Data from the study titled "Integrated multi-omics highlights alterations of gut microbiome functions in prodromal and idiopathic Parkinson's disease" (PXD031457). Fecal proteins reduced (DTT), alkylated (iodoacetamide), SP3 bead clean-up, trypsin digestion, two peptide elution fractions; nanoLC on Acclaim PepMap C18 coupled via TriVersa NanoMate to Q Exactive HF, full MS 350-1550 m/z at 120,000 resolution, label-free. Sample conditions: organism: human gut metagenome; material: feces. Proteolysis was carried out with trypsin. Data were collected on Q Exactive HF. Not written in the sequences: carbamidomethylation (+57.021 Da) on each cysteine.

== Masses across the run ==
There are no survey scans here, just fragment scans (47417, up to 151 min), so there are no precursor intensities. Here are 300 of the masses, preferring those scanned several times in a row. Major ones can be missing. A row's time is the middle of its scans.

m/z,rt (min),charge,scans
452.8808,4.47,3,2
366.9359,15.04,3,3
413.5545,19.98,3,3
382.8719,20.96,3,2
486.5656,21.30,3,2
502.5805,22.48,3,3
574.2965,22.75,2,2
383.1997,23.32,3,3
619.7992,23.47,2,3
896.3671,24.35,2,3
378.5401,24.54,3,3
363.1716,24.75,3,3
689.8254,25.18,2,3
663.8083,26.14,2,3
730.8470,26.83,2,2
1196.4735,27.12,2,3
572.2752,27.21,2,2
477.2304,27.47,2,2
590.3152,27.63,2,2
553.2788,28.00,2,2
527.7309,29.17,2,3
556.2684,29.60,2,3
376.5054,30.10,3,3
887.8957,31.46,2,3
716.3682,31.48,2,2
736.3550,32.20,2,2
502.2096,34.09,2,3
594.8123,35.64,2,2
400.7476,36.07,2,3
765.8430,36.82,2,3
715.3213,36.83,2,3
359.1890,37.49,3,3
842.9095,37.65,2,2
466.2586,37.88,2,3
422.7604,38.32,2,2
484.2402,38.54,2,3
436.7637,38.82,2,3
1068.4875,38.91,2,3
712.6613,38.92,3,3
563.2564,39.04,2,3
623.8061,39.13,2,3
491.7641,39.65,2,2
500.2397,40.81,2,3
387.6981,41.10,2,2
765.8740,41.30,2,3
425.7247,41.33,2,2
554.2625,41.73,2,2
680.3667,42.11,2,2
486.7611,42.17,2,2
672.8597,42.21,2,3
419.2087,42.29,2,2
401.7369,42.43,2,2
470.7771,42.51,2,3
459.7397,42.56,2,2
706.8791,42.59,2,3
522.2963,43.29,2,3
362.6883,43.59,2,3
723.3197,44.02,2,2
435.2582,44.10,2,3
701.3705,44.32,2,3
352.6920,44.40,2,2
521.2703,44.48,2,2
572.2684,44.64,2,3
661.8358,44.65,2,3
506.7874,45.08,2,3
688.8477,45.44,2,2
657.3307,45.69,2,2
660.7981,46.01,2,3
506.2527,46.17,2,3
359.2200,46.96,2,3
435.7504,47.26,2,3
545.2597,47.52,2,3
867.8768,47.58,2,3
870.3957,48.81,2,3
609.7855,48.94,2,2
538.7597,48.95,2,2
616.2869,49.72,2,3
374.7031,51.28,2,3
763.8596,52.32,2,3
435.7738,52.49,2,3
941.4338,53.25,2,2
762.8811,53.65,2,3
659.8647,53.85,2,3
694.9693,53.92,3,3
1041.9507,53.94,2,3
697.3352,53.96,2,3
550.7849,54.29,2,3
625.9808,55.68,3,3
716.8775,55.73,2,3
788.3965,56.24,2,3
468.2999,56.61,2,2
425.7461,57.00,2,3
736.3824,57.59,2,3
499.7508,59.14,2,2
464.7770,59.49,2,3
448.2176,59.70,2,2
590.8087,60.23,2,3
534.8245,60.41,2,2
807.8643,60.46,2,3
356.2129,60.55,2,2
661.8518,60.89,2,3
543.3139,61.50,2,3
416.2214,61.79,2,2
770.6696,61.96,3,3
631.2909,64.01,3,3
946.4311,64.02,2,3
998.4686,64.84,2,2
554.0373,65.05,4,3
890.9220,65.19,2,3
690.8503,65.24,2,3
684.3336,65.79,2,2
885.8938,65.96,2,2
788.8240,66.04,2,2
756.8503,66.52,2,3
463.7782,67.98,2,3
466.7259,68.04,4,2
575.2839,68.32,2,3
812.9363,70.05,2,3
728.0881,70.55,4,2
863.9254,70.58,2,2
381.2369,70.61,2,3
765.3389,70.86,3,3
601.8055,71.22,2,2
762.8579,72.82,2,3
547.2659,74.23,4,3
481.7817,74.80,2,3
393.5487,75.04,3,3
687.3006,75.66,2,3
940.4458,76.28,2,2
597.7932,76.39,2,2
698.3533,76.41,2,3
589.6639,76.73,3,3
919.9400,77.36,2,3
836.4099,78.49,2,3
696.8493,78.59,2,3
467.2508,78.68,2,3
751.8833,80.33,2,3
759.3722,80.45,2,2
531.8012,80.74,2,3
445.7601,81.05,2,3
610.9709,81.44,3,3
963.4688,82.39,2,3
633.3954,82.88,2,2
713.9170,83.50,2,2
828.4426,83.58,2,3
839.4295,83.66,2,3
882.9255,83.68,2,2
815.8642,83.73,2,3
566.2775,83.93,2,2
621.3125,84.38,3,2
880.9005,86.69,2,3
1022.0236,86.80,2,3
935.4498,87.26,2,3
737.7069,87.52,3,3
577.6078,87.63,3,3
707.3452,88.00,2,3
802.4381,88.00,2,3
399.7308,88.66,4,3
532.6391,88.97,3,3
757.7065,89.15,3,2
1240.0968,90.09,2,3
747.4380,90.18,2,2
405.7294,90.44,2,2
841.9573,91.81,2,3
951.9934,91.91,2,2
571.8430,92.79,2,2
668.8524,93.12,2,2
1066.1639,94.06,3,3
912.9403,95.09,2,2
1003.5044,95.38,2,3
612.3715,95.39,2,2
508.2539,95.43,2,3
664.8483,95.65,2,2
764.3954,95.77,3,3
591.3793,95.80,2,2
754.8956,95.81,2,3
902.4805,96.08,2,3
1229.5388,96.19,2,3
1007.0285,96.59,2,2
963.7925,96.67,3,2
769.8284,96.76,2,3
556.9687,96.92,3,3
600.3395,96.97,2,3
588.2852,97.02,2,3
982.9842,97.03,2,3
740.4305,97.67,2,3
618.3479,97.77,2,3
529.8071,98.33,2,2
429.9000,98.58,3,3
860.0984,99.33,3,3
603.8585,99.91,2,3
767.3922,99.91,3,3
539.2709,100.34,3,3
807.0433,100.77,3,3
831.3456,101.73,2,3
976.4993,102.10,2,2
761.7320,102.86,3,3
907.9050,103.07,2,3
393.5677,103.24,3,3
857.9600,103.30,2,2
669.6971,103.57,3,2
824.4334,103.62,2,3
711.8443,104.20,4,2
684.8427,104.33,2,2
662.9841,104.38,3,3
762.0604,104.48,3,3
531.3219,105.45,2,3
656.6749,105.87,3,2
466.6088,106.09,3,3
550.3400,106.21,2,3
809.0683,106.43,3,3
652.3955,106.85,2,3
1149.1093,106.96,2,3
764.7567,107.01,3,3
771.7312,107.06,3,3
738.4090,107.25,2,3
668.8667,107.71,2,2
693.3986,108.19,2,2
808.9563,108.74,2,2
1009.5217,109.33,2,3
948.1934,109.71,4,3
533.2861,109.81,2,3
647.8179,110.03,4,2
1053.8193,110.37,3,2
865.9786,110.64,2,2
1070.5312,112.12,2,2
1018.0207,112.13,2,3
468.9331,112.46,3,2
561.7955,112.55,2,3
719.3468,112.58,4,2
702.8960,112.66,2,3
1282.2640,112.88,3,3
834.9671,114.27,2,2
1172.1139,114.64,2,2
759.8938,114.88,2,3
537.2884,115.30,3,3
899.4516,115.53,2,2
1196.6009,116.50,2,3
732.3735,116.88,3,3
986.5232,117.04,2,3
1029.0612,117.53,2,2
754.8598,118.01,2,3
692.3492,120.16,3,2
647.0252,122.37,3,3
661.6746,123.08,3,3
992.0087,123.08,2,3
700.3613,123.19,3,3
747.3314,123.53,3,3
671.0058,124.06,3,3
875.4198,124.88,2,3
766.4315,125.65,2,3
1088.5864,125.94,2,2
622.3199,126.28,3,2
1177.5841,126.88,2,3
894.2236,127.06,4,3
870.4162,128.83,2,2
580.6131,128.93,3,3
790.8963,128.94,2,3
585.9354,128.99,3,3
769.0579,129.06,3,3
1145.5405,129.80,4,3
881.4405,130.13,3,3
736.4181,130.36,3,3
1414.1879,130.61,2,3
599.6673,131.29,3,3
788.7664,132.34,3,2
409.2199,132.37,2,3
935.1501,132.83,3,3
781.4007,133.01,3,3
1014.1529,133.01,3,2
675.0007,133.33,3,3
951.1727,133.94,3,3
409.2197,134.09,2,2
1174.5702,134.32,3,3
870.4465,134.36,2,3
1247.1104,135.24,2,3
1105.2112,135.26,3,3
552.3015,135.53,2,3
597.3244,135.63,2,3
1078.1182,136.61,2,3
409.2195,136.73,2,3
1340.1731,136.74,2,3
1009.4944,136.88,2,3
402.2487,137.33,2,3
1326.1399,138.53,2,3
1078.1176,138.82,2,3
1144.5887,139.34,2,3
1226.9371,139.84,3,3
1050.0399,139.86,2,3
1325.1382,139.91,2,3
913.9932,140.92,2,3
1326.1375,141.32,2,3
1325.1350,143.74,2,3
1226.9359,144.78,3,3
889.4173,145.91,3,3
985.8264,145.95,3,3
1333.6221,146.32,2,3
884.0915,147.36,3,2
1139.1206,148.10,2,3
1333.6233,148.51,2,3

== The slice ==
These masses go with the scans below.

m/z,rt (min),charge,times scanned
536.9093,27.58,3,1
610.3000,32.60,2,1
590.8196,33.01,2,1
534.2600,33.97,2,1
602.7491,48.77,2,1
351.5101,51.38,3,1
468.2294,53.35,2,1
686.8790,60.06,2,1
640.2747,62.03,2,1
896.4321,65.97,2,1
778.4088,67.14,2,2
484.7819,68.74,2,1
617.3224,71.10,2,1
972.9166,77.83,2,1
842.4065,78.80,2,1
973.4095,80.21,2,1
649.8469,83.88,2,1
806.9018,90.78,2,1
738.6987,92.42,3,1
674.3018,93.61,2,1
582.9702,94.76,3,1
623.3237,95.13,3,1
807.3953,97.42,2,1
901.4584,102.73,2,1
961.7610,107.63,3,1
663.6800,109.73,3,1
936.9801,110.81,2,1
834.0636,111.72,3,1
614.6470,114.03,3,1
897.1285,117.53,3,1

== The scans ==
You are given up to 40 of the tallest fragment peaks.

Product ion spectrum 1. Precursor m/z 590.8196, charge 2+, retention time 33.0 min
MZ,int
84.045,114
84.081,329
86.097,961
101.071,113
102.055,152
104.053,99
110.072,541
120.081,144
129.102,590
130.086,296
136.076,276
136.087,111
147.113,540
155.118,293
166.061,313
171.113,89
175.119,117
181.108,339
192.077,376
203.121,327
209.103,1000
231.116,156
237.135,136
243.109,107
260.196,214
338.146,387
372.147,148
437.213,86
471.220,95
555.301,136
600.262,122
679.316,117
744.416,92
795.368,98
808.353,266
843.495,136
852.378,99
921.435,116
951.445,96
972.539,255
Assignment: AHEVNQEIIK
Conf.: 0.99
Alternative assignments: none close
Marked peaks: 84.05 imm. E-H2O | 84.08 imm. K-NH3 | 86.10 imm. L/I | 101.07 imm. Q | 102.06 imm. E | 110.07 imm. H | 129.10 y1-H2O | 130.09 y1-NH3 | 147.11 y1 | 181.11 a2 | 209.10 b2 | 243.11 int NQ | 260.20 y2 | 338.15 b3 | 437.21 b4 | 471.22 int EVNQ | 555.30 y9(2+) | 679.32 b6 | 744.42 y6 | 808.35 b7 | 843.50 y7 | 921.44 b8 | 972.54 y8

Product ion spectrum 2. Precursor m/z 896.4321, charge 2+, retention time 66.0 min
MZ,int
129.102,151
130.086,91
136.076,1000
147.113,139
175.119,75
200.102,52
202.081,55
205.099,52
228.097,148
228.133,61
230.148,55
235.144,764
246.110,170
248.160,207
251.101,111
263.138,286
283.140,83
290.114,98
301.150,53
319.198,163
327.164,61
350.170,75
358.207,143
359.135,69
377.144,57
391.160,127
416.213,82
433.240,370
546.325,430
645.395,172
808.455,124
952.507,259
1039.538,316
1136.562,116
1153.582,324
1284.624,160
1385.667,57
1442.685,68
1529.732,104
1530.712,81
Assignment: VYSGTMNSGSYVLNATK
Conf.: 0.99
Alternative assignments: none close
Marked peaks: 129.10 y1-H2O | 130.09 y1-NH3 | 136.08 imm. Y | 147.11 y1 | 202.08 int NS | 228.10 int SGT-H2O | 228.13 int LN | 230.15 y2-H2O | 235.14 a2 | 246.11 int SGT | 248.16 y2 | 251.10 int YS | 263.14 b2 | 290.11 int GTM | 319.20 y3 | 350.17 b3 | 416.21 y4-NH3 | 433.24 y4 | 546.33 y5 | 645.40 y6 | 808.46 y7 | 952.51 y9 | 1039.54 y10 | 1136.56 y11-NH3 | 1153.58 y11 | 1284.62 y12 | 1385.67 y13 | 1442.69 y14 | 1529.73 y15

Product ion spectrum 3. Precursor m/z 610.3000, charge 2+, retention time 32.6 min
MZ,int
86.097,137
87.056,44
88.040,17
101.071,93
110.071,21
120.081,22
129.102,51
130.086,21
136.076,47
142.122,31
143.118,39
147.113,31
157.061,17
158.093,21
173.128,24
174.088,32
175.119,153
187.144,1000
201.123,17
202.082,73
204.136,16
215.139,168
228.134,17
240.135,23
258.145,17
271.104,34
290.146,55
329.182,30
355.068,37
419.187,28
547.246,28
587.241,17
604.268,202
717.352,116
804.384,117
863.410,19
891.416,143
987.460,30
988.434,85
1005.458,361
Assignment: TINSSLGQEDR
Conf.: 0.99
Alternative assignments: none close
Marked peaks: 86.10 imm. L/I | 87.06 imm. N | 88.04 imm. D | 101.07 imm. Q | 158.09 y1-NH3 | 173.13 int SL-CO | 174.09 int NS-CO | 175.12 y1 | 187.14 a2 | 201.12 int SL | 202.08 int NS | 215.14 b2 | 228.13 int IN | 240.14 int SLG-H2O | 258.15 int SLG | 290.15 y2 | 329.18 b3 | 419.19 y3 | 547.25 y4 | 587.24 y5-NH3 | 604.27 y5 | 717.35 y6 | 804.38 y7 | 891.42 y8 | 988.43 y9-NH3 | 1005.46 y9

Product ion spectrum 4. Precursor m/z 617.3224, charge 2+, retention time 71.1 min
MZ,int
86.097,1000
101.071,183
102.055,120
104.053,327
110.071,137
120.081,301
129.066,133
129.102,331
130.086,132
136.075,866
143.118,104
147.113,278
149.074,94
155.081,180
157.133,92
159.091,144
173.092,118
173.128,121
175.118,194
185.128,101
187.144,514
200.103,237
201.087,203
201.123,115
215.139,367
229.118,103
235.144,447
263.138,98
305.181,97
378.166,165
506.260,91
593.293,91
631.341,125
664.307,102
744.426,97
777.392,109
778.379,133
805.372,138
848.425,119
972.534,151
Assignment: TLITPDSPFDK
Conf.: 0.99
Alternative assignments: none close
Marked peaks: 86.10 imm. L/I | 120.08 imm. F | 129.10 y1-H2O | 130.09 y1-NH3 | 147.11 y1 | 187.14 a2 | 215.14 b2 | 506.26 y4 | 593.29 y5 | 805.37 y7
Probable second peptide in the scan: YVDLIVNDGVK/2 at m/z 617.84, with 263.14 b2 | 378.17 b3 | 631.34 y6 | 744.43 y7 | 972.53 y9

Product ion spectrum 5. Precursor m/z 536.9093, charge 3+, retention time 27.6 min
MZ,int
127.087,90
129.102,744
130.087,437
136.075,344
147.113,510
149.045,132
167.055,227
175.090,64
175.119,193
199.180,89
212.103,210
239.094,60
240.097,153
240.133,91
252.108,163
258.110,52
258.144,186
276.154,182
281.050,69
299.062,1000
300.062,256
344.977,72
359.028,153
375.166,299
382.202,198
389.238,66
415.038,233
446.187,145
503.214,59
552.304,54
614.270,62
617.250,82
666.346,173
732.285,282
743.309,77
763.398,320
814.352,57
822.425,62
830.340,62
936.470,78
Assignment: KDSDGNDNPNYIEK
Conf.: 0.99
Alternative assignments: none close
Marked peaks: 129.10 y1-H2O | 130.09 y1-NH3 | 136.08 imm. Y | 147.11 y1 | 212.10 int NP | 252.11 b5(2+) | 258.14 y2-H2O | 276.15 y2 | 375.17 int PNY | 382.20 y6(2+) | 389.24 y3 | 446.19 b4 | 503.21 b5 | 552.30 y4 | 617.25 b6 | 666.35 y5 | 732.29 b7 | 763.40 y6

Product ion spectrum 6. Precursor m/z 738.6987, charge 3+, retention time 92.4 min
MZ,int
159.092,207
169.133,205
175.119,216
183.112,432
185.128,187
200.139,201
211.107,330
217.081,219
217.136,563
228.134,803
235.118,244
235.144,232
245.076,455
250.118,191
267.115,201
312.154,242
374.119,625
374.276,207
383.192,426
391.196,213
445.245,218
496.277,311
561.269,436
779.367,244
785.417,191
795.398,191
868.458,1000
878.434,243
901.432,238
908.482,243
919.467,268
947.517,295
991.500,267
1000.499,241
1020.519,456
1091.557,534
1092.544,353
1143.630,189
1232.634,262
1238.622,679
Assignment: LNYVDEEIFATDDTVDKVK
Conf.: 0.90
Alternative assignments: none close
Marked peaks: 200.14 a2 | 211.11 b2-NH3 | 228.13 b2 | 374.12 int DEE | 374.28 y3 | 391.20 b3 | 919.47 y8 | 1020.52 y9 | 1091.56 y10 | 1238.62 y11

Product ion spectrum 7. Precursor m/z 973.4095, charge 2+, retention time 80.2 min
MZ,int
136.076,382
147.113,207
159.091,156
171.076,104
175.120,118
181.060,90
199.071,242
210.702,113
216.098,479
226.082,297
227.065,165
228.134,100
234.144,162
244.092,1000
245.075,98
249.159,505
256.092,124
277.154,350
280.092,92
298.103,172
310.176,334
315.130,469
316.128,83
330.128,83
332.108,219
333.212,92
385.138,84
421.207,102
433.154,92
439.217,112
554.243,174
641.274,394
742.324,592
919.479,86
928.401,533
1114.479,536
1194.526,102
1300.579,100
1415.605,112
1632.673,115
Assignment: NEASEN(+0.98)SVWWTSDEYK
Conf.: 0.99
Alternative assignments: none close
Marked peaks: 136.08 imm. Y | 147.11 y1 | 159.09 imm. W | 216.10 a2 | 226.08 b2-H2O | 227.07 b2-NH3 | 244.09 b2 | 245.08 int EN(+0.98) | 298.10 b3-NH3 | 310.18 y2 | 315.13 b3 | 332.11 int SEN(+0.98) | 385.14 b4-NH3 | 421.21 y3-H2O | 433.15 int TSDE | 439.22 y3 | 554.24 y4 | 641.27 y5 | 742.32 y6 | 928.40 y7 | 1114.48 y8 | 1300.58 y10 | 1415.61 y11

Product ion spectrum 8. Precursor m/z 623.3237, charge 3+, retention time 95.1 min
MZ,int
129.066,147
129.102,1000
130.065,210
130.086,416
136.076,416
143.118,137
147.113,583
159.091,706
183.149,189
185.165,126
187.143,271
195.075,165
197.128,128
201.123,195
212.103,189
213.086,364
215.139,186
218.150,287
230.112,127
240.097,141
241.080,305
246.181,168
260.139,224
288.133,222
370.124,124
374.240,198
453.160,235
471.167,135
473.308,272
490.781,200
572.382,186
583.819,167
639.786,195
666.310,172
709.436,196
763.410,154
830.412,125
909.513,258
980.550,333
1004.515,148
Assignment: QEETLTWAAEHVVGVAK
Conf.: 0.99
Alternative assignments: none close
Marked peaks: 129.10 y1-H2O | 130.09 y1-NH3 | 147.11 y1 | 159.09 imm. W | 187.14 int TL-CO | 197.13 int TL-H2O | 201.12 y2-NH3 | 215.14 int TL | 218.15 y2 | 230.11 a2 | 240.10 b2-H2O | 241.08 b2-NH3 | 260.14 int TW-CO | 288.13 int TW | 370.12 b3-NH3 | 374.24 y4 | 471.17 b4-NH3 | 473.31 y5 | 490.78 y10(2+) | 572.38 y6 | 583.82 y11(2+) | 639.79 b11-H2O(2+) | 709.44 y7 | 909.51 y9 | 980.55 y10

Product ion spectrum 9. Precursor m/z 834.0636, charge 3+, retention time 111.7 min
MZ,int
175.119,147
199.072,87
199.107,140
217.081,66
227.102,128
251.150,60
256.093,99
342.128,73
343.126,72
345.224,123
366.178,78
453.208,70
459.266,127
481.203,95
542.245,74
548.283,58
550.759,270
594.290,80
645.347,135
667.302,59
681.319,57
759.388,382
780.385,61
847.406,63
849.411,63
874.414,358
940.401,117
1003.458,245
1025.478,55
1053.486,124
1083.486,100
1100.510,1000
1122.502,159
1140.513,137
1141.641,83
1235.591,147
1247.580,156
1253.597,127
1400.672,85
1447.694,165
Assignment: GSESVDLDHISLFPEDNWNGLR
Conf.: 0.99
Alternative assignments: none close
Marked peaks: 175.12 y1 | 199.07 int SE-H2O | 199.11 int PE-CO | 217.08 int SE | 227.10 int PE | 251.15 int HI | 256.09 b3-H2O | 342.13 int PED | 343.13 b4-H2O | 345.22 y3 | 366.18 int LDH | 453.21 int DHIS | 459.27 y4 | 481.20 int DLDH | 542.25 y9-NH3(2+) | 550.76 y9(2+) | 645.35 y5 | 759.39 y6 | 874.41 y7 | 940.40 b9 | 1003.46 y8 | 1053.49 b10 | 1083.49 y9-NH3 | 1100.51 y9 | 1122.50 b11-H2O | 1140.51 b11 | 1235.59 b12-H2O | 1247.58 y10 | 1253.60 b12 | 1400.67 b13 | 1447.69 y12

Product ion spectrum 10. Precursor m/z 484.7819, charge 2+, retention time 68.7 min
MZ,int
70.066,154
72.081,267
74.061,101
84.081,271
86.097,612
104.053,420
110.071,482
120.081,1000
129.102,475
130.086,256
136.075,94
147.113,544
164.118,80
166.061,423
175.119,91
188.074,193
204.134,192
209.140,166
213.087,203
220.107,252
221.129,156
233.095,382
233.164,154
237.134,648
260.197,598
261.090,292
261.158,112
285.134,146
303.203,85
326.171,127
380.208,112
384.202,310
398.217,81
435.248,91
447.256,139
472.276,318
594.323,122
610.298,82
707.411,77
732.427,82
Assignment: VHFLPDLK
Conf.: 0.99
Alternative assignments: none close
Marked peaks: 70.07 imm. P | 72.08 imm. V | 84.08 imm. K-NH3 | 86.10 imm. L/I | 110.07 imm. H | 120.08 imm. F | 129.10 y1-H2O | 130.09 y1-NH3 | 147.11 y1 | 209.14 a2 | 213.09 int PD | 233.16 int FL-CO | 237.13 b2 | 260.20 y2 | 261.16 int FL | 285.13 int HF | 326.17 int LPD | 384.20 b3 | 398.22 int HFL | 435.25 y7(2+) | 472.28 y4 | 732.43 y6
Probable second peptide in the scan: MELFGSVGK/2 at m/z 484.25, with 204.13 y2 | 261.09 b2 | 303.20 y3 | 447.26 y5 | 594.32 y6 | 707.41 y7

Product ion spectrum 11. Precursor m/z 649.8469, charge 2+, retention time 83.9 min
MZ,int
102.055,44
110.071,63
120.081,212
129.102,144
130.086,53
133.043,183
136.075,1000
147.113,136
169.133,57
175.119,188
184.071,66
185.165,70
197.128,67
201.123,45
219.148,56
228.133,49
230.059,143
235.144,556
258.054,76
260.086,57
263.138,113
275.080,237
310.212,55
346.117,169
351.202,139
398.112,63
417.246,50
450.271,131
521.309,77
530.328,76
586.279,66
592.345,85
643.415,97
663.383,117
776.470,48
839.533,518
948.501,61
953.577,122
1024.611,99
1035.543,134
Assignment: CNANPVLLLER
Conf.: 0.99
Alternative assignments: none close
Marked peaks: 102.06 imm. E | 133.04 a1 | 175.12 y1 | 258.05 b2-NH3 | 275.08 b2 | 310.21 int PVL | 346.12 b3 | 417.25 y3 | 530.33 y4 | 643.42 y5 | 839.53 y7 | 953.58 y8 | 1024.61 y9

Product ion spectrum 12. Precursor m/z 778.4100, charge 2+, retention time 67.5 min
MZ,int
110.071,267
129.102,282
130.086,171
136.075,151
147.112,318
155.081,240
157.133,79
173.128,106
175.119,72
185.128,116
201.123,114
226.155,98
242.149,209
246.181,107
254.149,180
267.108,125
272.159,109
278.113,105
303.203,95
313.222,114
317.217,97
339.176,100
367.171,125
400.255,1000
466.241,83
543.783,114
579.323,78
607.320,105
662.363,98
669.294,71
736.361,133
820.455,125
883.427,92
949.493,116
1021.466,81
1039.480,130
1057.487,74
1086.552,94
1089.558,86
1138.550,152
Assignment: IAGVEHEFSSVPGVK
Conf.: 0.99
Alternative assignments: none close
Marked peaks: 110.07 imm. H | 129.10 y1-H2O | 130.09 y1-NH3 | 147.11 y1 | 155.08 int PG | 157.13 a2 | 185.13 b2 | 242.15 b3 | 246.18 y2 | 254.15 int VPG | 267.11 int EH | 303.20 y3 | 400.26 y4 | 466.24 y9-H2O(2+) | 543.78 y10(2+) | 579.32 a6 | 607.32 b6 | 736.36 b7 | 820.46 y8 | 883.43 b8 | 949.49 y9 | 1039.48 b10-H2O | 1057.49 b10 | 1086.55 y10 | 1138.55 b11-H2O

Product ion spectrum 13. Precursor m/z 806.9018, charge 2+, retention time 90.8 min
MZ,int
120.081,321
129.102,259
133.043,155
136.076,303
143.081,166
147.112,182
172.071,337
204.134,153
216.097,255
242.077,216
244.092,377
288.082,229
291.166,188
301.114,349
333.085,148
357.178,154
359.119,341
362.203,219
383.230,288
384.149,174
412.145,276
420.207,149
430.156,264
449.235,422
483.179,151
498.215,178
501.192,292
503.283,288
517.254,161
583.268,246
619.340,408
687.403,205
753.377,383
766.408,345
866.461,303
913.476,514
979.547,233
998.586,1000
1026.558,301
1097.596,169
Assignment: NGENTAIFFGLSGTGK
Conf.: 0.99
Alternative assignments: none close
Marked peaks: 120.08 imm. F | 129.10 y1-H2O | 147.11 y1 | 172.07 b2 | 204.13 y2 | 216.10 int GTG | 301.11 b3 | 362.20 y4 | 449.24 y5 | 619.34 y7 | 766.41 y8 | 913.48 y9 | 1026.56 y10 | 1097.60 y11
Probable second peptide in the scan: DSGCDVIIGLYEGSK/2 at m/z 806.88, with 291.17 y3 | 420.21 y4 | 583.27 y5 | 753.38 y7 | 866.46 y8 | 979.55 y9

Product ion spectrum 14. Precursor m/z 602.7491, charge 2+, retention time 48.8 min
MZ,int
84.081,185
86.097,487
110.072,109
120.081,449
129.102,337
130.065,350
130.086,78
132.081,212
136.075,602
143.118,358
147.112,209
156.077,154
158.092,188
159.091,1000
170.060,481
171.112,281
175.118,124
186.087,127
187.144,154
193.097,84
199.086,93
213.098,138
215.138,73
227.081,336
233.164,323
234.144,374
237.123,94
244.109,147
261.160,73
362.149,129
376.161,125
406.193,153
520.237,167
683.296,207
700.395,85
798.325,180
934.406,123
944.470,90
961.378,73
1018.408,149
Assignment: WGYDYNGDSK
Conf.: 0.99
Alternative assignments: none close
Marked peaks: 84.08 imm. K-NH3 | 129.10 y1-H2O | 130.09 y1-NH3 | 136.08 imm. Y | 147.11 y1 | 159.09 imm. W | 234.14 y2 | 244.11 b2 | 406.19 y4 | 520.24 y5 | 683.30 y6 | 798.33 y7 | 1018.41 y9

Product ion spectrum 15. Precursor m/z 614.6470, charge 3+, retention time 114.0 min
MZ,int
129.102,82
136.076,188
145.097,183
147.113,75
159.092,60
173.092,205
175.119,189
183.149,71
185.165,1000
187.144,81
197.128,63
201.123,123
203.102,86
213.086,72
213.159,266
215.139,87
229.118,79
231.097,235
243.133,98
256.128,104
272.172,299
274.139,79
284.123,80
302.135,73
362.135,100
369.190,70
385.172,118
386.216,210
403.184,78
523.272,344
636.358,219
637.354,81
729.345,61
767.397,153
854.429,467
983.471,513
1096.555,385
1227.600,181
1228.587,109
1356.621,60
Assignment: VITATEMLESMIHNPR
Conf.: 0.99
Alternative assignments: none close
Marked peaks: 145.10 int TA-CO | 173.09 int TA | 175.12 y1 | 185.17 a2 | 187.14 int IT-CO | 197.13 int IT-H2O | 203.10 int TE-CO | 213.09 int TE-H2O | 213.16 b2 | 215.14 int IT | 231.10 int TE | 243.13 int LE | 256.13 int TAT-H2O | 272.17 y2 | 274.14 int TAT | 284.12 int ATE-H2O | 302.14 int ATE | 362.14 int TEM | 369.19 y3-NH3 | 386.22 y3 | 403.18 int TATE | 523.27 y4 | 636.36 y5 | 729.35 y12(2+) | 767.40 y6 | 854.43 y7 | 983.47 y8 | 1096.56 y9 | 1227.60 y10

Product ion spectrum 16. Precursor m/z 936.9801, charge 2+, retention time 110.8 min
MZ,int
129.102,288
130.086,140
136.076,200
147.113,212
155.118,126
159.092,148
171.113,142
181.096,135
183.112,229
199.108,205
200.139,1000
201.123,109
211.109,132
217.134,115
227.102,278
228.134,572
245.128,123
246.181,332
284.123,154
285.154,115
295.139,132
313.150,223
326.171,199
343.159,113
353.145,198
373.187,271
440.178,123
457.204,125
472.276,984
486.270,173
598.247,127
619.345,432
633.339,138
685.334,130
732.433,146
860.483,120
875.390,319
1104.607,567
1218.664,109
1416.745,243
Assignment: NLGGDPTNPFQIFPEVK
Conf.: 0.99
Alternative assignments: none close
Marked peaks: 129.10 y1-H2O | 130.09 y1-NH3 | 147.11 y1 | 171.11 int LG | 181.10 int PT-H2O | 199.11 int PT | 200.14 a2 | 211.11 b2-NH3 | 217.13 int PF-CO | 227.10 int PE | 228.13 b2 | 245.13 int PF | 246.18 y2 | 285.15 b3 | 295.14 int PTN-H2O | 313.15 int PTN | 326.17 int PEV | 343.16 int LGGD | 373.19 int PFQ | 440.18 b5-NH3 | 457.20 b5 | 472.28 y4 | 486.27 int PFQI | 619.35 y5 | 633.34 int PFQIF | 685.33 int PTNPFQ | 732.43 y6 | 860.48 y7 | 1104.61 y9 | 1416.75 y12

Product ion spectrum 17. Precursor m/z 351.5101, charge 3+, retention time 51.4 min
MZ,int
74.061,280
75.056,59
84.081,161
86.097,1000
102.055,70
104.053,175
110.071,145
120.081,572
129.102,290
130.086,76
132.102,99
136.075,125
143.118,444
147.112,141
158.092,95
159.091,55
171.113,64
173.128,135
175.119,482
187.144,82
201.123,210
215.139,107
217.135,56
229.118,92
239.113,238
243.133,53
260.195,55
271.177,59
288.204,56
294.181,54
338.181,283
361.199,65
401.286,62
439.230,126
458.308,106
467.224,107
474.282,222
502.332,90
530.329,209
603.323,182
Assignment: THIDFTYR
Conf.: 0.99
Alternative assignments: none close
Marked peaks: 74.06 a1 | 86.10 imm. L/I | 110.07 imm. H | 120.08 imm. F | 136.08 imm. Y | 158.09 y1-NH3 | 175.12 y1 | 201.12 int ID-CO | 229.12 int ID | 239.11 b2 | 338.18 y2 | 439.23 y3 | 467.22 b4

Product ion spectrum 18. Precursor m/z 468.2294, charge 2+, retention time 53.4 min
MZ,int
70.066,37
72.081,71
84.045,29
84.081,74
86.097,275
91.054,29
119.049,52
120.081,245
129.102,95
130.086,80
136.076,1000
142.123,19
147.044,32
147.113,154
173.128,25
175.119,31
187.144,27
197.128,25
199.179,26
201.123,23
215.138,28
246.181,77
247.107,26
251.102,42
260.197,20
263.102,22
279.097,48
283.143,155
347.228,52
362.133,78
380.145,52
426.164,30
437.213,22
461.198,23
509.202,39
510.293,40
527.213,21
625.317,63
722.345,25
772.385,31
Assignment: YFDYTVK
Conf.: 0.98
Alternative assignments: none close
Marked peaks: 72.08 imm. V | 84.08 imm. K-NH3 | 120.08 imm. F | 129.10 y1-H2O | 130.09 y1-NH3 | 136.08 imm. Y | 147.11 y1 | 173.13 int TV-CO | 201.12 int TV | 246.18 y2 | 251.10 int DY-CO | 263.10 int FD | 279.10 int DY | 283.14 a2 | 347.23 y3 | 362.13 int DYT-H2O | 380.15 int DYT | 426.16 b3 | 510.29 y4 | 527.21 int FDYT | 625.32 y5 | 772.39 y6

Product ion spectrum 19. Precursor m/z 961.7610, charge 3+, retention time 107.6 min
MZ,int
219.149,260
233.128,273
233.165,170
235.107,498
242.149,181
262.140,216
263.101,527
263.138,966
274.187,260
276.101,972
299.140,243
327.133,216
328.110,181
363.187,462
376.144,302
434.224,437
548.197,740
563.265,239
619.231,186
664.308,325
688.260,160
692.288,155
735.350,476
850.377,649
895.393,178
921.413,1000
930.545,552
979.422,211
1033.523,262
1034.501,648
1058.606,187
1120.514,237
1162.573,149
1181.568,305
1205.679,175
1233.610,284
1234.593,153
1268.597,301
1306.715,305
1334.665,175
Assignment: DFIQNNYTPYDGDASFLADATEATDK at M+1
Conf.: 0.99
Alternative assignments: none close
Marked peaks: 235.11 a2 | 242.15 int IQ | 262.14 y2 | 263.10 b2 | 363.19 y3 | 434.22 y4 | 548.20 int PYDGD | 563.27 y5 | 619.23 int PYDGDA | 664.31 y6 | 735.35 y7 | 850.38 y8 | 895.39 b7 | 921.41 y9 | 979.42 b8-NH3 | 1034.50 y10 | 1181.57 y11 | 1268.60 y12

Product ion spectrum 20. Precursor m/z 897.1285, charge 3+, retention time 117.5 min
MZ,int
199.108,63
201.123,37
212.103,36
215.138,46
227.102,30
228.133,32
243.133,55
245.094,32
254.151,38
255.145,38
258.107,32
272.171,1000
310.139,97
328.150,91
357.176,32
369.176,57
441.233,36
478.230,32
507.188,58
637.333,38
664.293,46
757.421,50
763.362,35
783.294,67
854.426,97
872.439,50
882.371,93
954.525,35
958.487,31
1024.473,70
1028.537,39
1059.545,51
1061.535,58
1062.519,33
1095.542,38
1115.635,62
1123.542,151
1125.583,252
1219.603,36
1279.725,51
Assignment: KIPM(+15.99)FDFEVPTELPGVDSGILDPR at M+1
Conf.: 0.85
Alternative assignments: KIP(+15.99)MFDFEVPTELPGVDSGILDPR at M+1 (confidence 0.05)
Too few site-determining ions to place the modification firmly.
Marked peaks (top candidate): 199.11 int PT | 215.14 int EL-CO | 243.13 int EL | 245.09 int PM(+15.99) | 254.15 int PGV | 255.15 y2-NH3 | 272.17 y2 | 310.14 int PTE-H2O | 328.15 int PTE | 369.18 int PGVD | 441.23 int PTEL | 507.19 int PM(+15.99)FD | 757.42 y7 | 783.29 int PM(+15.99)FDFE | 854.43 y8-H2O | 872.44 y8 | 1024.47 b8 | 1028.54 y10 | 1059.55 b9-CH4SO | 1095.54 a9 | 1123.54 b9 | 1125.58 y11

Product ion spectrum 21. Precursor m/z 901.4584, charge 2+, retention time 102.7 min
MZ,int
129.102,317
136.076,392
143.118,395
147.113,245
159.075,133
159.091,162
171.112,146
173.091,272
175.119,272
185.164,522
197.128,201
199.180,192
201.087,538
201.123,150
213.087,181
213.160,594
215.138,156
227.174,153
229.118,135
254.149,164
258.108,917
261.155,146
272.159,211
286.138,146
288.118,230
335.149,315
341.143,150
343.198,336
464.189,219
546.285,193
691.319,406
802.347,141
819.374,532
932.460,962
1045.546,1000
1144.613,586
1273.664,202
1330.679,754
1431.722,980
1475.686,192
Assignment: AEGITGEVLLQNLECR
Conf.: 0.99
Alternative assignments: none close
Marked peaks: 143.12 int GI-CO | 159.08 int TG | 171.11 int GI | 173.09 a2 | 175.12 y1 | 185.16 int VL-CO | 197.13 int IT-H2O | 199.18 int LL-CO | 201.09 b2 | 201.12 int EV-CO | 213.16 int VL | 215.14 int IT | 227.17 int LL | 229.12 int EV | 254.15 int GIT-H2O | 258.11 b3 | 272.16 int GIT | 286.14 int GEV | 288.12 int TGE | 335.15 y2 | 464.19 y3 | 691.32 y5 | 802.35 y6-NH3 | 819.37 y6 | 932.46 y7 | 1045.55 y8 | 1144.61 y9 | 1273.66 y10 | 1330.68 y11 | 1431.72 y12

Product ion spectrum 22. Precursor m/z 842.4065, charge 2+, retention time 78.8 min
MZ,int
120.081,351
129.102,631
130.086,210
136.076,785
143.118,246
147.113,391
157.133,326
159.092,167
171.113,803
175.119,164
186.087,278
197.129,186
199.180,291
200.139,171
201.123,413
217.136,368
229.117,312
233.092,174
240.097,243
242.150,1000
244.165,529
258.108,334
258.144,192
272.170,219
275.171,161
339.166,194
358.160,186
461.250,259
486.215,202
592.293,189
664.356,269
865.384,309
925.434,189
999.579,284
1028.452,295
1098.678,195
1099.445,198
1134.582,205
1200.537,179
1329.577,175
Assignment: VAAIETAYGSEMWQK
Conf.: 0.99
Alternative assignments: none close
Marked peaks: 129.10 y1-H2O | 130.09 y1-NH3 | 136.08 imm. Y | 143.12 a2 | 147.11 y1 | 159.09 imm. W | 171.11 b2 | 242.15 b3 | 258.14 y2-NH3 | 275.17 y2 | 461.25 y3 | 592.29 y4 | 865.38 y7 | 1028.45 y8 | 1200.54 y10 | 1329.58 y11

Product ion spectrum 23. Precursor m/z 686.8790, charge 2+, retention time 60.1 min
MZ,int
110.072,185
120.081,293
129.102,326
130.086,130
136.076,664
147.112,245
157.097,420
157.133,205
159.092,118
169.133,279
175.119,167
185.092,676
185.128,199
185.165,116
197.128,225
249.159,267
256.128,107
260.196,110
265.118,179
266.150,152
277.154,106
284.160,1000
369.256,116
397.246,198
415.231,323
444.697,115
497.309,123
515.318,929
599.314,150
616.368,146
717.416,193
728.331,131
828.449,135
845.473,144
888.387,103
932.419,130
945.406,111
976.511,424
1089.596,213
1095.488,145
Assignment: unknown

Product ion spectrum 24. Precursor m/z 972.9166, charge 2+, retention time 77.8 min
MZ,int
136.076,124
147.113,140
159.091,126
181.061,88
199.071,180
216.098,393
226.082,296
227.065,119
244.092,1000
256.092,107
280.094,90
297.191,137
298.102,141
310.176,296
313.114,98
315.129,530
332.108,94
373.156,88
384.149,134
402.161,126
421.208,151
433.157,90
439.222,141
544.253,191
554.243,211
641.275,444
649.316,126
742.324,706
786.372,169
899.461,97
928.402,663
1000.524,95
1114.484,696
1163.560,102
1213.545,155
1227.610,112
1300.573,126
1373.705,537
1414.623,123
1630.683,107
Against scan 7, this peptide measures about 0.99 Da lighter. Shared peaks include scan 7's y2, y3, y4, y5, y6, y7, y8 and y10. Moved by the same mass: that scan's y11 to 1414.62.
Assignment: NEASENSVWWTSDEYK
Conf.: 0.99
Alternative assignments: none close
Marked peaks: 136.08 imm. Y | 147.11 y1 | 159.09 imm. W | 216.10 a2 | 226.08 b2-H2O | 227.07 b2-NH3 | 244.09 b2 | 298.10 b3-NH3 | 310.18 y2 | 315.13 b3 | 332.11 int SDE | 384.15 b4-H2O | 402.16 b4 | 421.21 y3-H2O | 433.16 int TSDE | 439.22 y3 | 554.24 y4 | 641.28 y5 | 742.32 y6 | 928.40 y7 | 1114.48 y8 | 1213.55 y9 | 1300.57 y10 | 1414.62 y11 | 1630.68 y13
Probable second peptide in the scan: CSGPGLPLYTLHSSVNDK/2 at m/z 972.98, with 649.32 y6 | 786.37 y7 | 899.46 y8 | 1163.56 y10 | 1373.71 y12

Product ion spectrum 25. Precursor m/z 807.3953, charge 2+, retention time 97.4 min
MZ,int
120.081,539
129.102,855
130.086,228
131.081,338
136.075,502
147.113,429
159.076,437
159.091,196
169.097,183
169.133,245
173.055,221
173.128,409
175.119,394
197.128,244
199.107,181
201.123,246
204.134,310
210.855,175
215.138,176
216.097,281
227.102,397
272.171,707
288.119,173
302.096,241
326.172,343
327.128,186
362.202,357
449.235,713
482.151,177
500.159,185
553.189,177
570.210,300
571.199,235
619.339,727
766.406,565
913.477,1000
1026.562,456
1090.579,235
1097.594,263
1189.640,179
Against scan 13, the neutral mass is about 0.99 Da heavier. The peaks in common include scan 13's y2, y4, y5, y7, y8, y9, y10 and y11. Shifted by that mass: that scan's b2 to 173.06, b3 to 302.10.
Assignment: N(+0.98)GENTAIFFGLSGTGK
Conf.: 0.95
Alternative assignments: none close
Marked peaks: 120.08 imm. F | 129.10 y1-H2O | 130.09 y1-NH3 | 131.08 int GT-CO | 147.11 y1 | 159.08 int GT | 173.06 b2 | 173.13 int LS-CO | 201.12 int LS | 204.13 y2 | 216.10 int NT | 302.10 b3 | 362.20 y4 | 449.24 y5 | 500.16 b5-NH3 | 570.21 b6-H2O | 571.20 b6-NH3 | 619.34 y7 | 766.41 y8 | 913.48 y9 | 1026.56 y10 | 1097.59 y11

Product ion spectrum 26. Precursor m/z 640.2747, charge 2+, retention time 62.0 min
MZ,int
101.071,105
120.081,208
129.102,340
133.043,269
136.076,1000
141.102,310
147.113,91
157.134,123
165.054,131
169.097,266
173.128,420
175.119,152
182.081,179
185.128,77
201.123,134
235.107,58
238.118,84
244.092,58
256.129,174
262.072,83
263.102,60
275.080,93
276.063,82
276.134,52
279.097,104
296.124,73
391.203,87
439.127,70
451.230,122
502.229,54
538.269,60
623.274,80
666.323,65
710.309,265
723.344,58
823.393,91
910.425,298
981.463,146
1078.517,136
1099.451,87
Assignment: KFDFQGTCNY
Conf.: 0.95
Alternative assignments: none close
Marked peaks: 101.07 imm. Q | 120.08 imm. F | 133.04 imm. C(cam) | 136.08 imm. Y | 182.08 y1 | 279.10 y2-NH3 | 296.12 y2 | 391.20 b3 | 439.13 y3-NH3 | 538.27 b4 | 666.32 b5 | 723.34 b6

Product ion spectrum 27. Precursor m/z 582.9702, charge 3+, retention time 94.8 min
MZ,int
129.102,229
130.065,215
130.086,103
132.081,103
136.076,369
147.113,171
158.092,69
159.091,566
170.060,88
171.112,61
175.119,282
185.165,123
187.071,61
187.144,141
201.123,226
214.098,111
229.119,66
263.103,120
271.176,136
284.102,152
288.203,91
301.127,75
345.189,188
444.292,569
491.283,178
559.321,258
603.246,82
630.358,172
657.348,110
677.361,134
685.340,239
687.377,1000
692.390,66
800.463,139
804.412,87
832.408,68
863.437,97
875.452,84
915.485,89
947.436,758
Assignment: STRPGWFDIGADGVIR
Conf.: 0.99
Alternative assignments: none close
Marked peaks: 158.09 y1-NH3 | 159.09 imm. W | 171.11 int IG | 175.12 y1 | 187.07 int AD | 201.12 int DI-CO | 229.12 int DI | 263.10 int FD | 271.18 y2-NH3 | 288.20 y2 | 345.19 b3 | 444.29 y4 | 559.32 y5 | 630.36 y6 | 657.35 a6 | 685.34 b6 | 687.38 y7 | 800.46 y8 | 804.41 a7 | 832.41 b7 | 915.49 y9 | 947.44 b8

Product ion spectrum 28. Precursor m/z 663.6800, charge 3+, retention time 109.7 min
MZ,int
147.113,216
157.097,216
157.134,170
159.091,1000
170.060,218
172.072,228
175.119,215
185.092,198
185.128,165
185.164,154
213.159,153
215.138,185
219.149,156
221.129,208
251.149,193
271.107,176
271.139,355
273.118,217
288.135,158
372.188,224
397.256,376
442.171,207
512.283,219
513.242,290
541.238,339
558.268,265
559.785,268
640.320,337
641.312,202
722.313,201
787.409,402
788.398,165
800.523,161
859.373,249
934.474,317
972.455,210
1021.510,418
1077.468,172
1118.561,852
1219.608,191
Assignment: WTGNVVLTPSFFQDHLK
Conf.: 0.99
Alternative assignments: none close
Marked peaks: 147.11 y1 | 157.10 int PS-CO | 159.09 imm. W | 172.07 int GN | 185.09 int PS | 185.16 int VL-CO | 213.16 int VL | 215.14 int LT | 251.15 int HL | 271.14 int GNV | 273.12 int TGN | 288.14 b2 | 372.19 int TGNV | 397.26 y3 | 442.17 b4-NH3 | 512.28 y4 | 541.24 b5-NH3 | 558.27 b5 | 559.79 y9(2+) | 722.31 int PSFFQD | 787.41 y6 | 934.47 y7 | 1021.51 y8 | 1118.56 y9 | 1219.61 y10

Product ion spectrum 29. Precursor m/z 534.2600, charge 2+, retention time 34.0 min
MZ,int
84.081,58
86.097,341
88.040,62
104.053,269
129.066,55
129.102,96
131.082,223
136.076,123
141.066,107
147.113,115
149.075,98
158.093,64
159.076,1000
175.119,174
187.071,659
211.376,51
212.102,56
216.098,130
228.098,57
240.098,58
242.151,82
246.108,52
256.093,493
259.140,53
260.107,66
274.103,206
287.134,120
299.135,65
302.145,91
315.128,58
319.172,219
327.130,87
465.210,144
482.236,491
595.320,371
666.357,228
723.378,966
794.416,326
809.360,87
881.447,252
Assignment: DASAGAIYGSR
Conf.: 0.99
Alternative assignments: none close
Marked peaks: 86.10 imm. L/I | 88.04 a1 | 129.07 int AG | 136.08 imm. Y | 158.09 y1-NH3 | 159.08 a2 | 175.12 y1 | 187.07 b2 | 216.10 int SAG | 242.15 int GAI | 246.11 a3 | 256.09 b3-H2O | 274.10 b3 | 287.13 int ASAG | 302.15 y3-NH3 | 319.17 y3 | 327.13 b4-H2O | 465.21 y4-NH3 | 482.24 y4 | 595.32 y5 | 666.36 y6 | 723.38 y7 | 794.42 y8 | 881.45 y9

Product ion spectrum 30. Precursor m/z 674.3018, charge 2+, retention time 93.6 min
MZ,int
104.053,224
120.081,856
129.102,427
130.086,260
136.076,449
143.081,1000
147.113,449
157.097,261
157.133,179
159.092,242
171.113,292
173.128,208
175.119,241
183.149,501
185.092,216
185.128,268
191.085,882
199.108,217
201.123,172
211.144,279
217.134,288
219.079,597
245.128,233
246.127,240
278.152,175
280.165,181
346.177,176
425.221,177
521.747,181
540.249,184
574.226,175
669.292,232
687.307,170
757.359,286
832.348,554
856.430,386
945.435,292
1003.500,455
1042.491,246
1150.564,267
Assignment: SMSPLYEDFMK
Conf.: 0.99
Alternative assignments: none close
Marked peaks: 104.05 imm. M | 120.08 imm. F | 129.10 y1-H2O | 130.09 y1-NH3 | 136.08 imm. Y | 147.11 y1 | 157.10 int SP-CO | 183.15 int PL-CO | 185.09 int SP | 191.09 a2 | 211.14 int PL | 219.08 b2 | 278.15 y2 | 425.22 y3 | 521.75 y8(2+) | 540.25 y4 | 669.29 y5 | 832.35 y6 | 945.44 y7 | 1042.49 y8

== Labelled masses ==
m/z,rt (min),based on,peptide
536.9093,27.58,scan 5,KDSDGNDNPNYIEK
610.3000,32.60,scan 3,TINSSLGQEDR
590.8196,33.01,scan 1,AHEVNQEIIK
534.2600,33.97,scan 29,DASAGAIYGSR
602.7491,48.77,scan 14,WGYDYNGDSK
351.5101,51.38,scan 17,THIDFTYR
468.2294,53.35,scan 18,YFDYTVK
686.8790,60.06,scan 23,not assigned
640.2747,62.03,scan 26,KFDFQGTCNY
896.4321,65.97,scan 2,VYSGTMNSGSYVLNATK
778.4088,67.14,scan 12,IAGVEHEFSSVPGVK
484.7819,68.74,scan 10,VHFLPDLK
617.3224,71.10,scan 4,TLITPDSPFDK
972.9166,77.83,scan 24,NEASENSVWWTSDEYK
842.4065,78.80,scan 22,VAAIETAYGSEMWQK
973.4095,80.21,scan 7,NEASEN(+0.98)SVWWTSDEYK
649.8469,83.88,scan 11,CNANPVLLLER
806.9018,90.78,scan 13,NGENTAIFFGLSGTGK
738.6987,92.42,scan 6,LNYVDEEIFATDDTVDKVK
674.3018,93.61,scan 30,SMSPLYEDFMK
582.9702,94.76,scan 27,STRPGWFDIGADGVIR
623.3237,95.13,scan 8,QEETLTWAAEHVVGVAK
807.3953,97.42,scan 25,N(+0.98)GENTAIFFGLSGTGK
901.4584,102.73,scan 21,AEGITGEVLLQNLECR
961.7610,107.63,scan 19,DFIQNNYTPYDGDASFLADATEATDK at M+1
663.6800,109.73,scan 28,WTGNVVLTPSFFQDHLK
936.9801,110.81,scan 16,NLGGDPTNPFQIFPEVK
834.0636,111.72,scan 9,GSESVDLDHISLFPEDNWNGLR
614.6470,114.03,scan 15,VITATEMLESMIHNPR
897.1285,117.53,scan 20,KIPM(+15.99)FDFEVPTELPGVDSGILDPR at M+1 (site uncertain)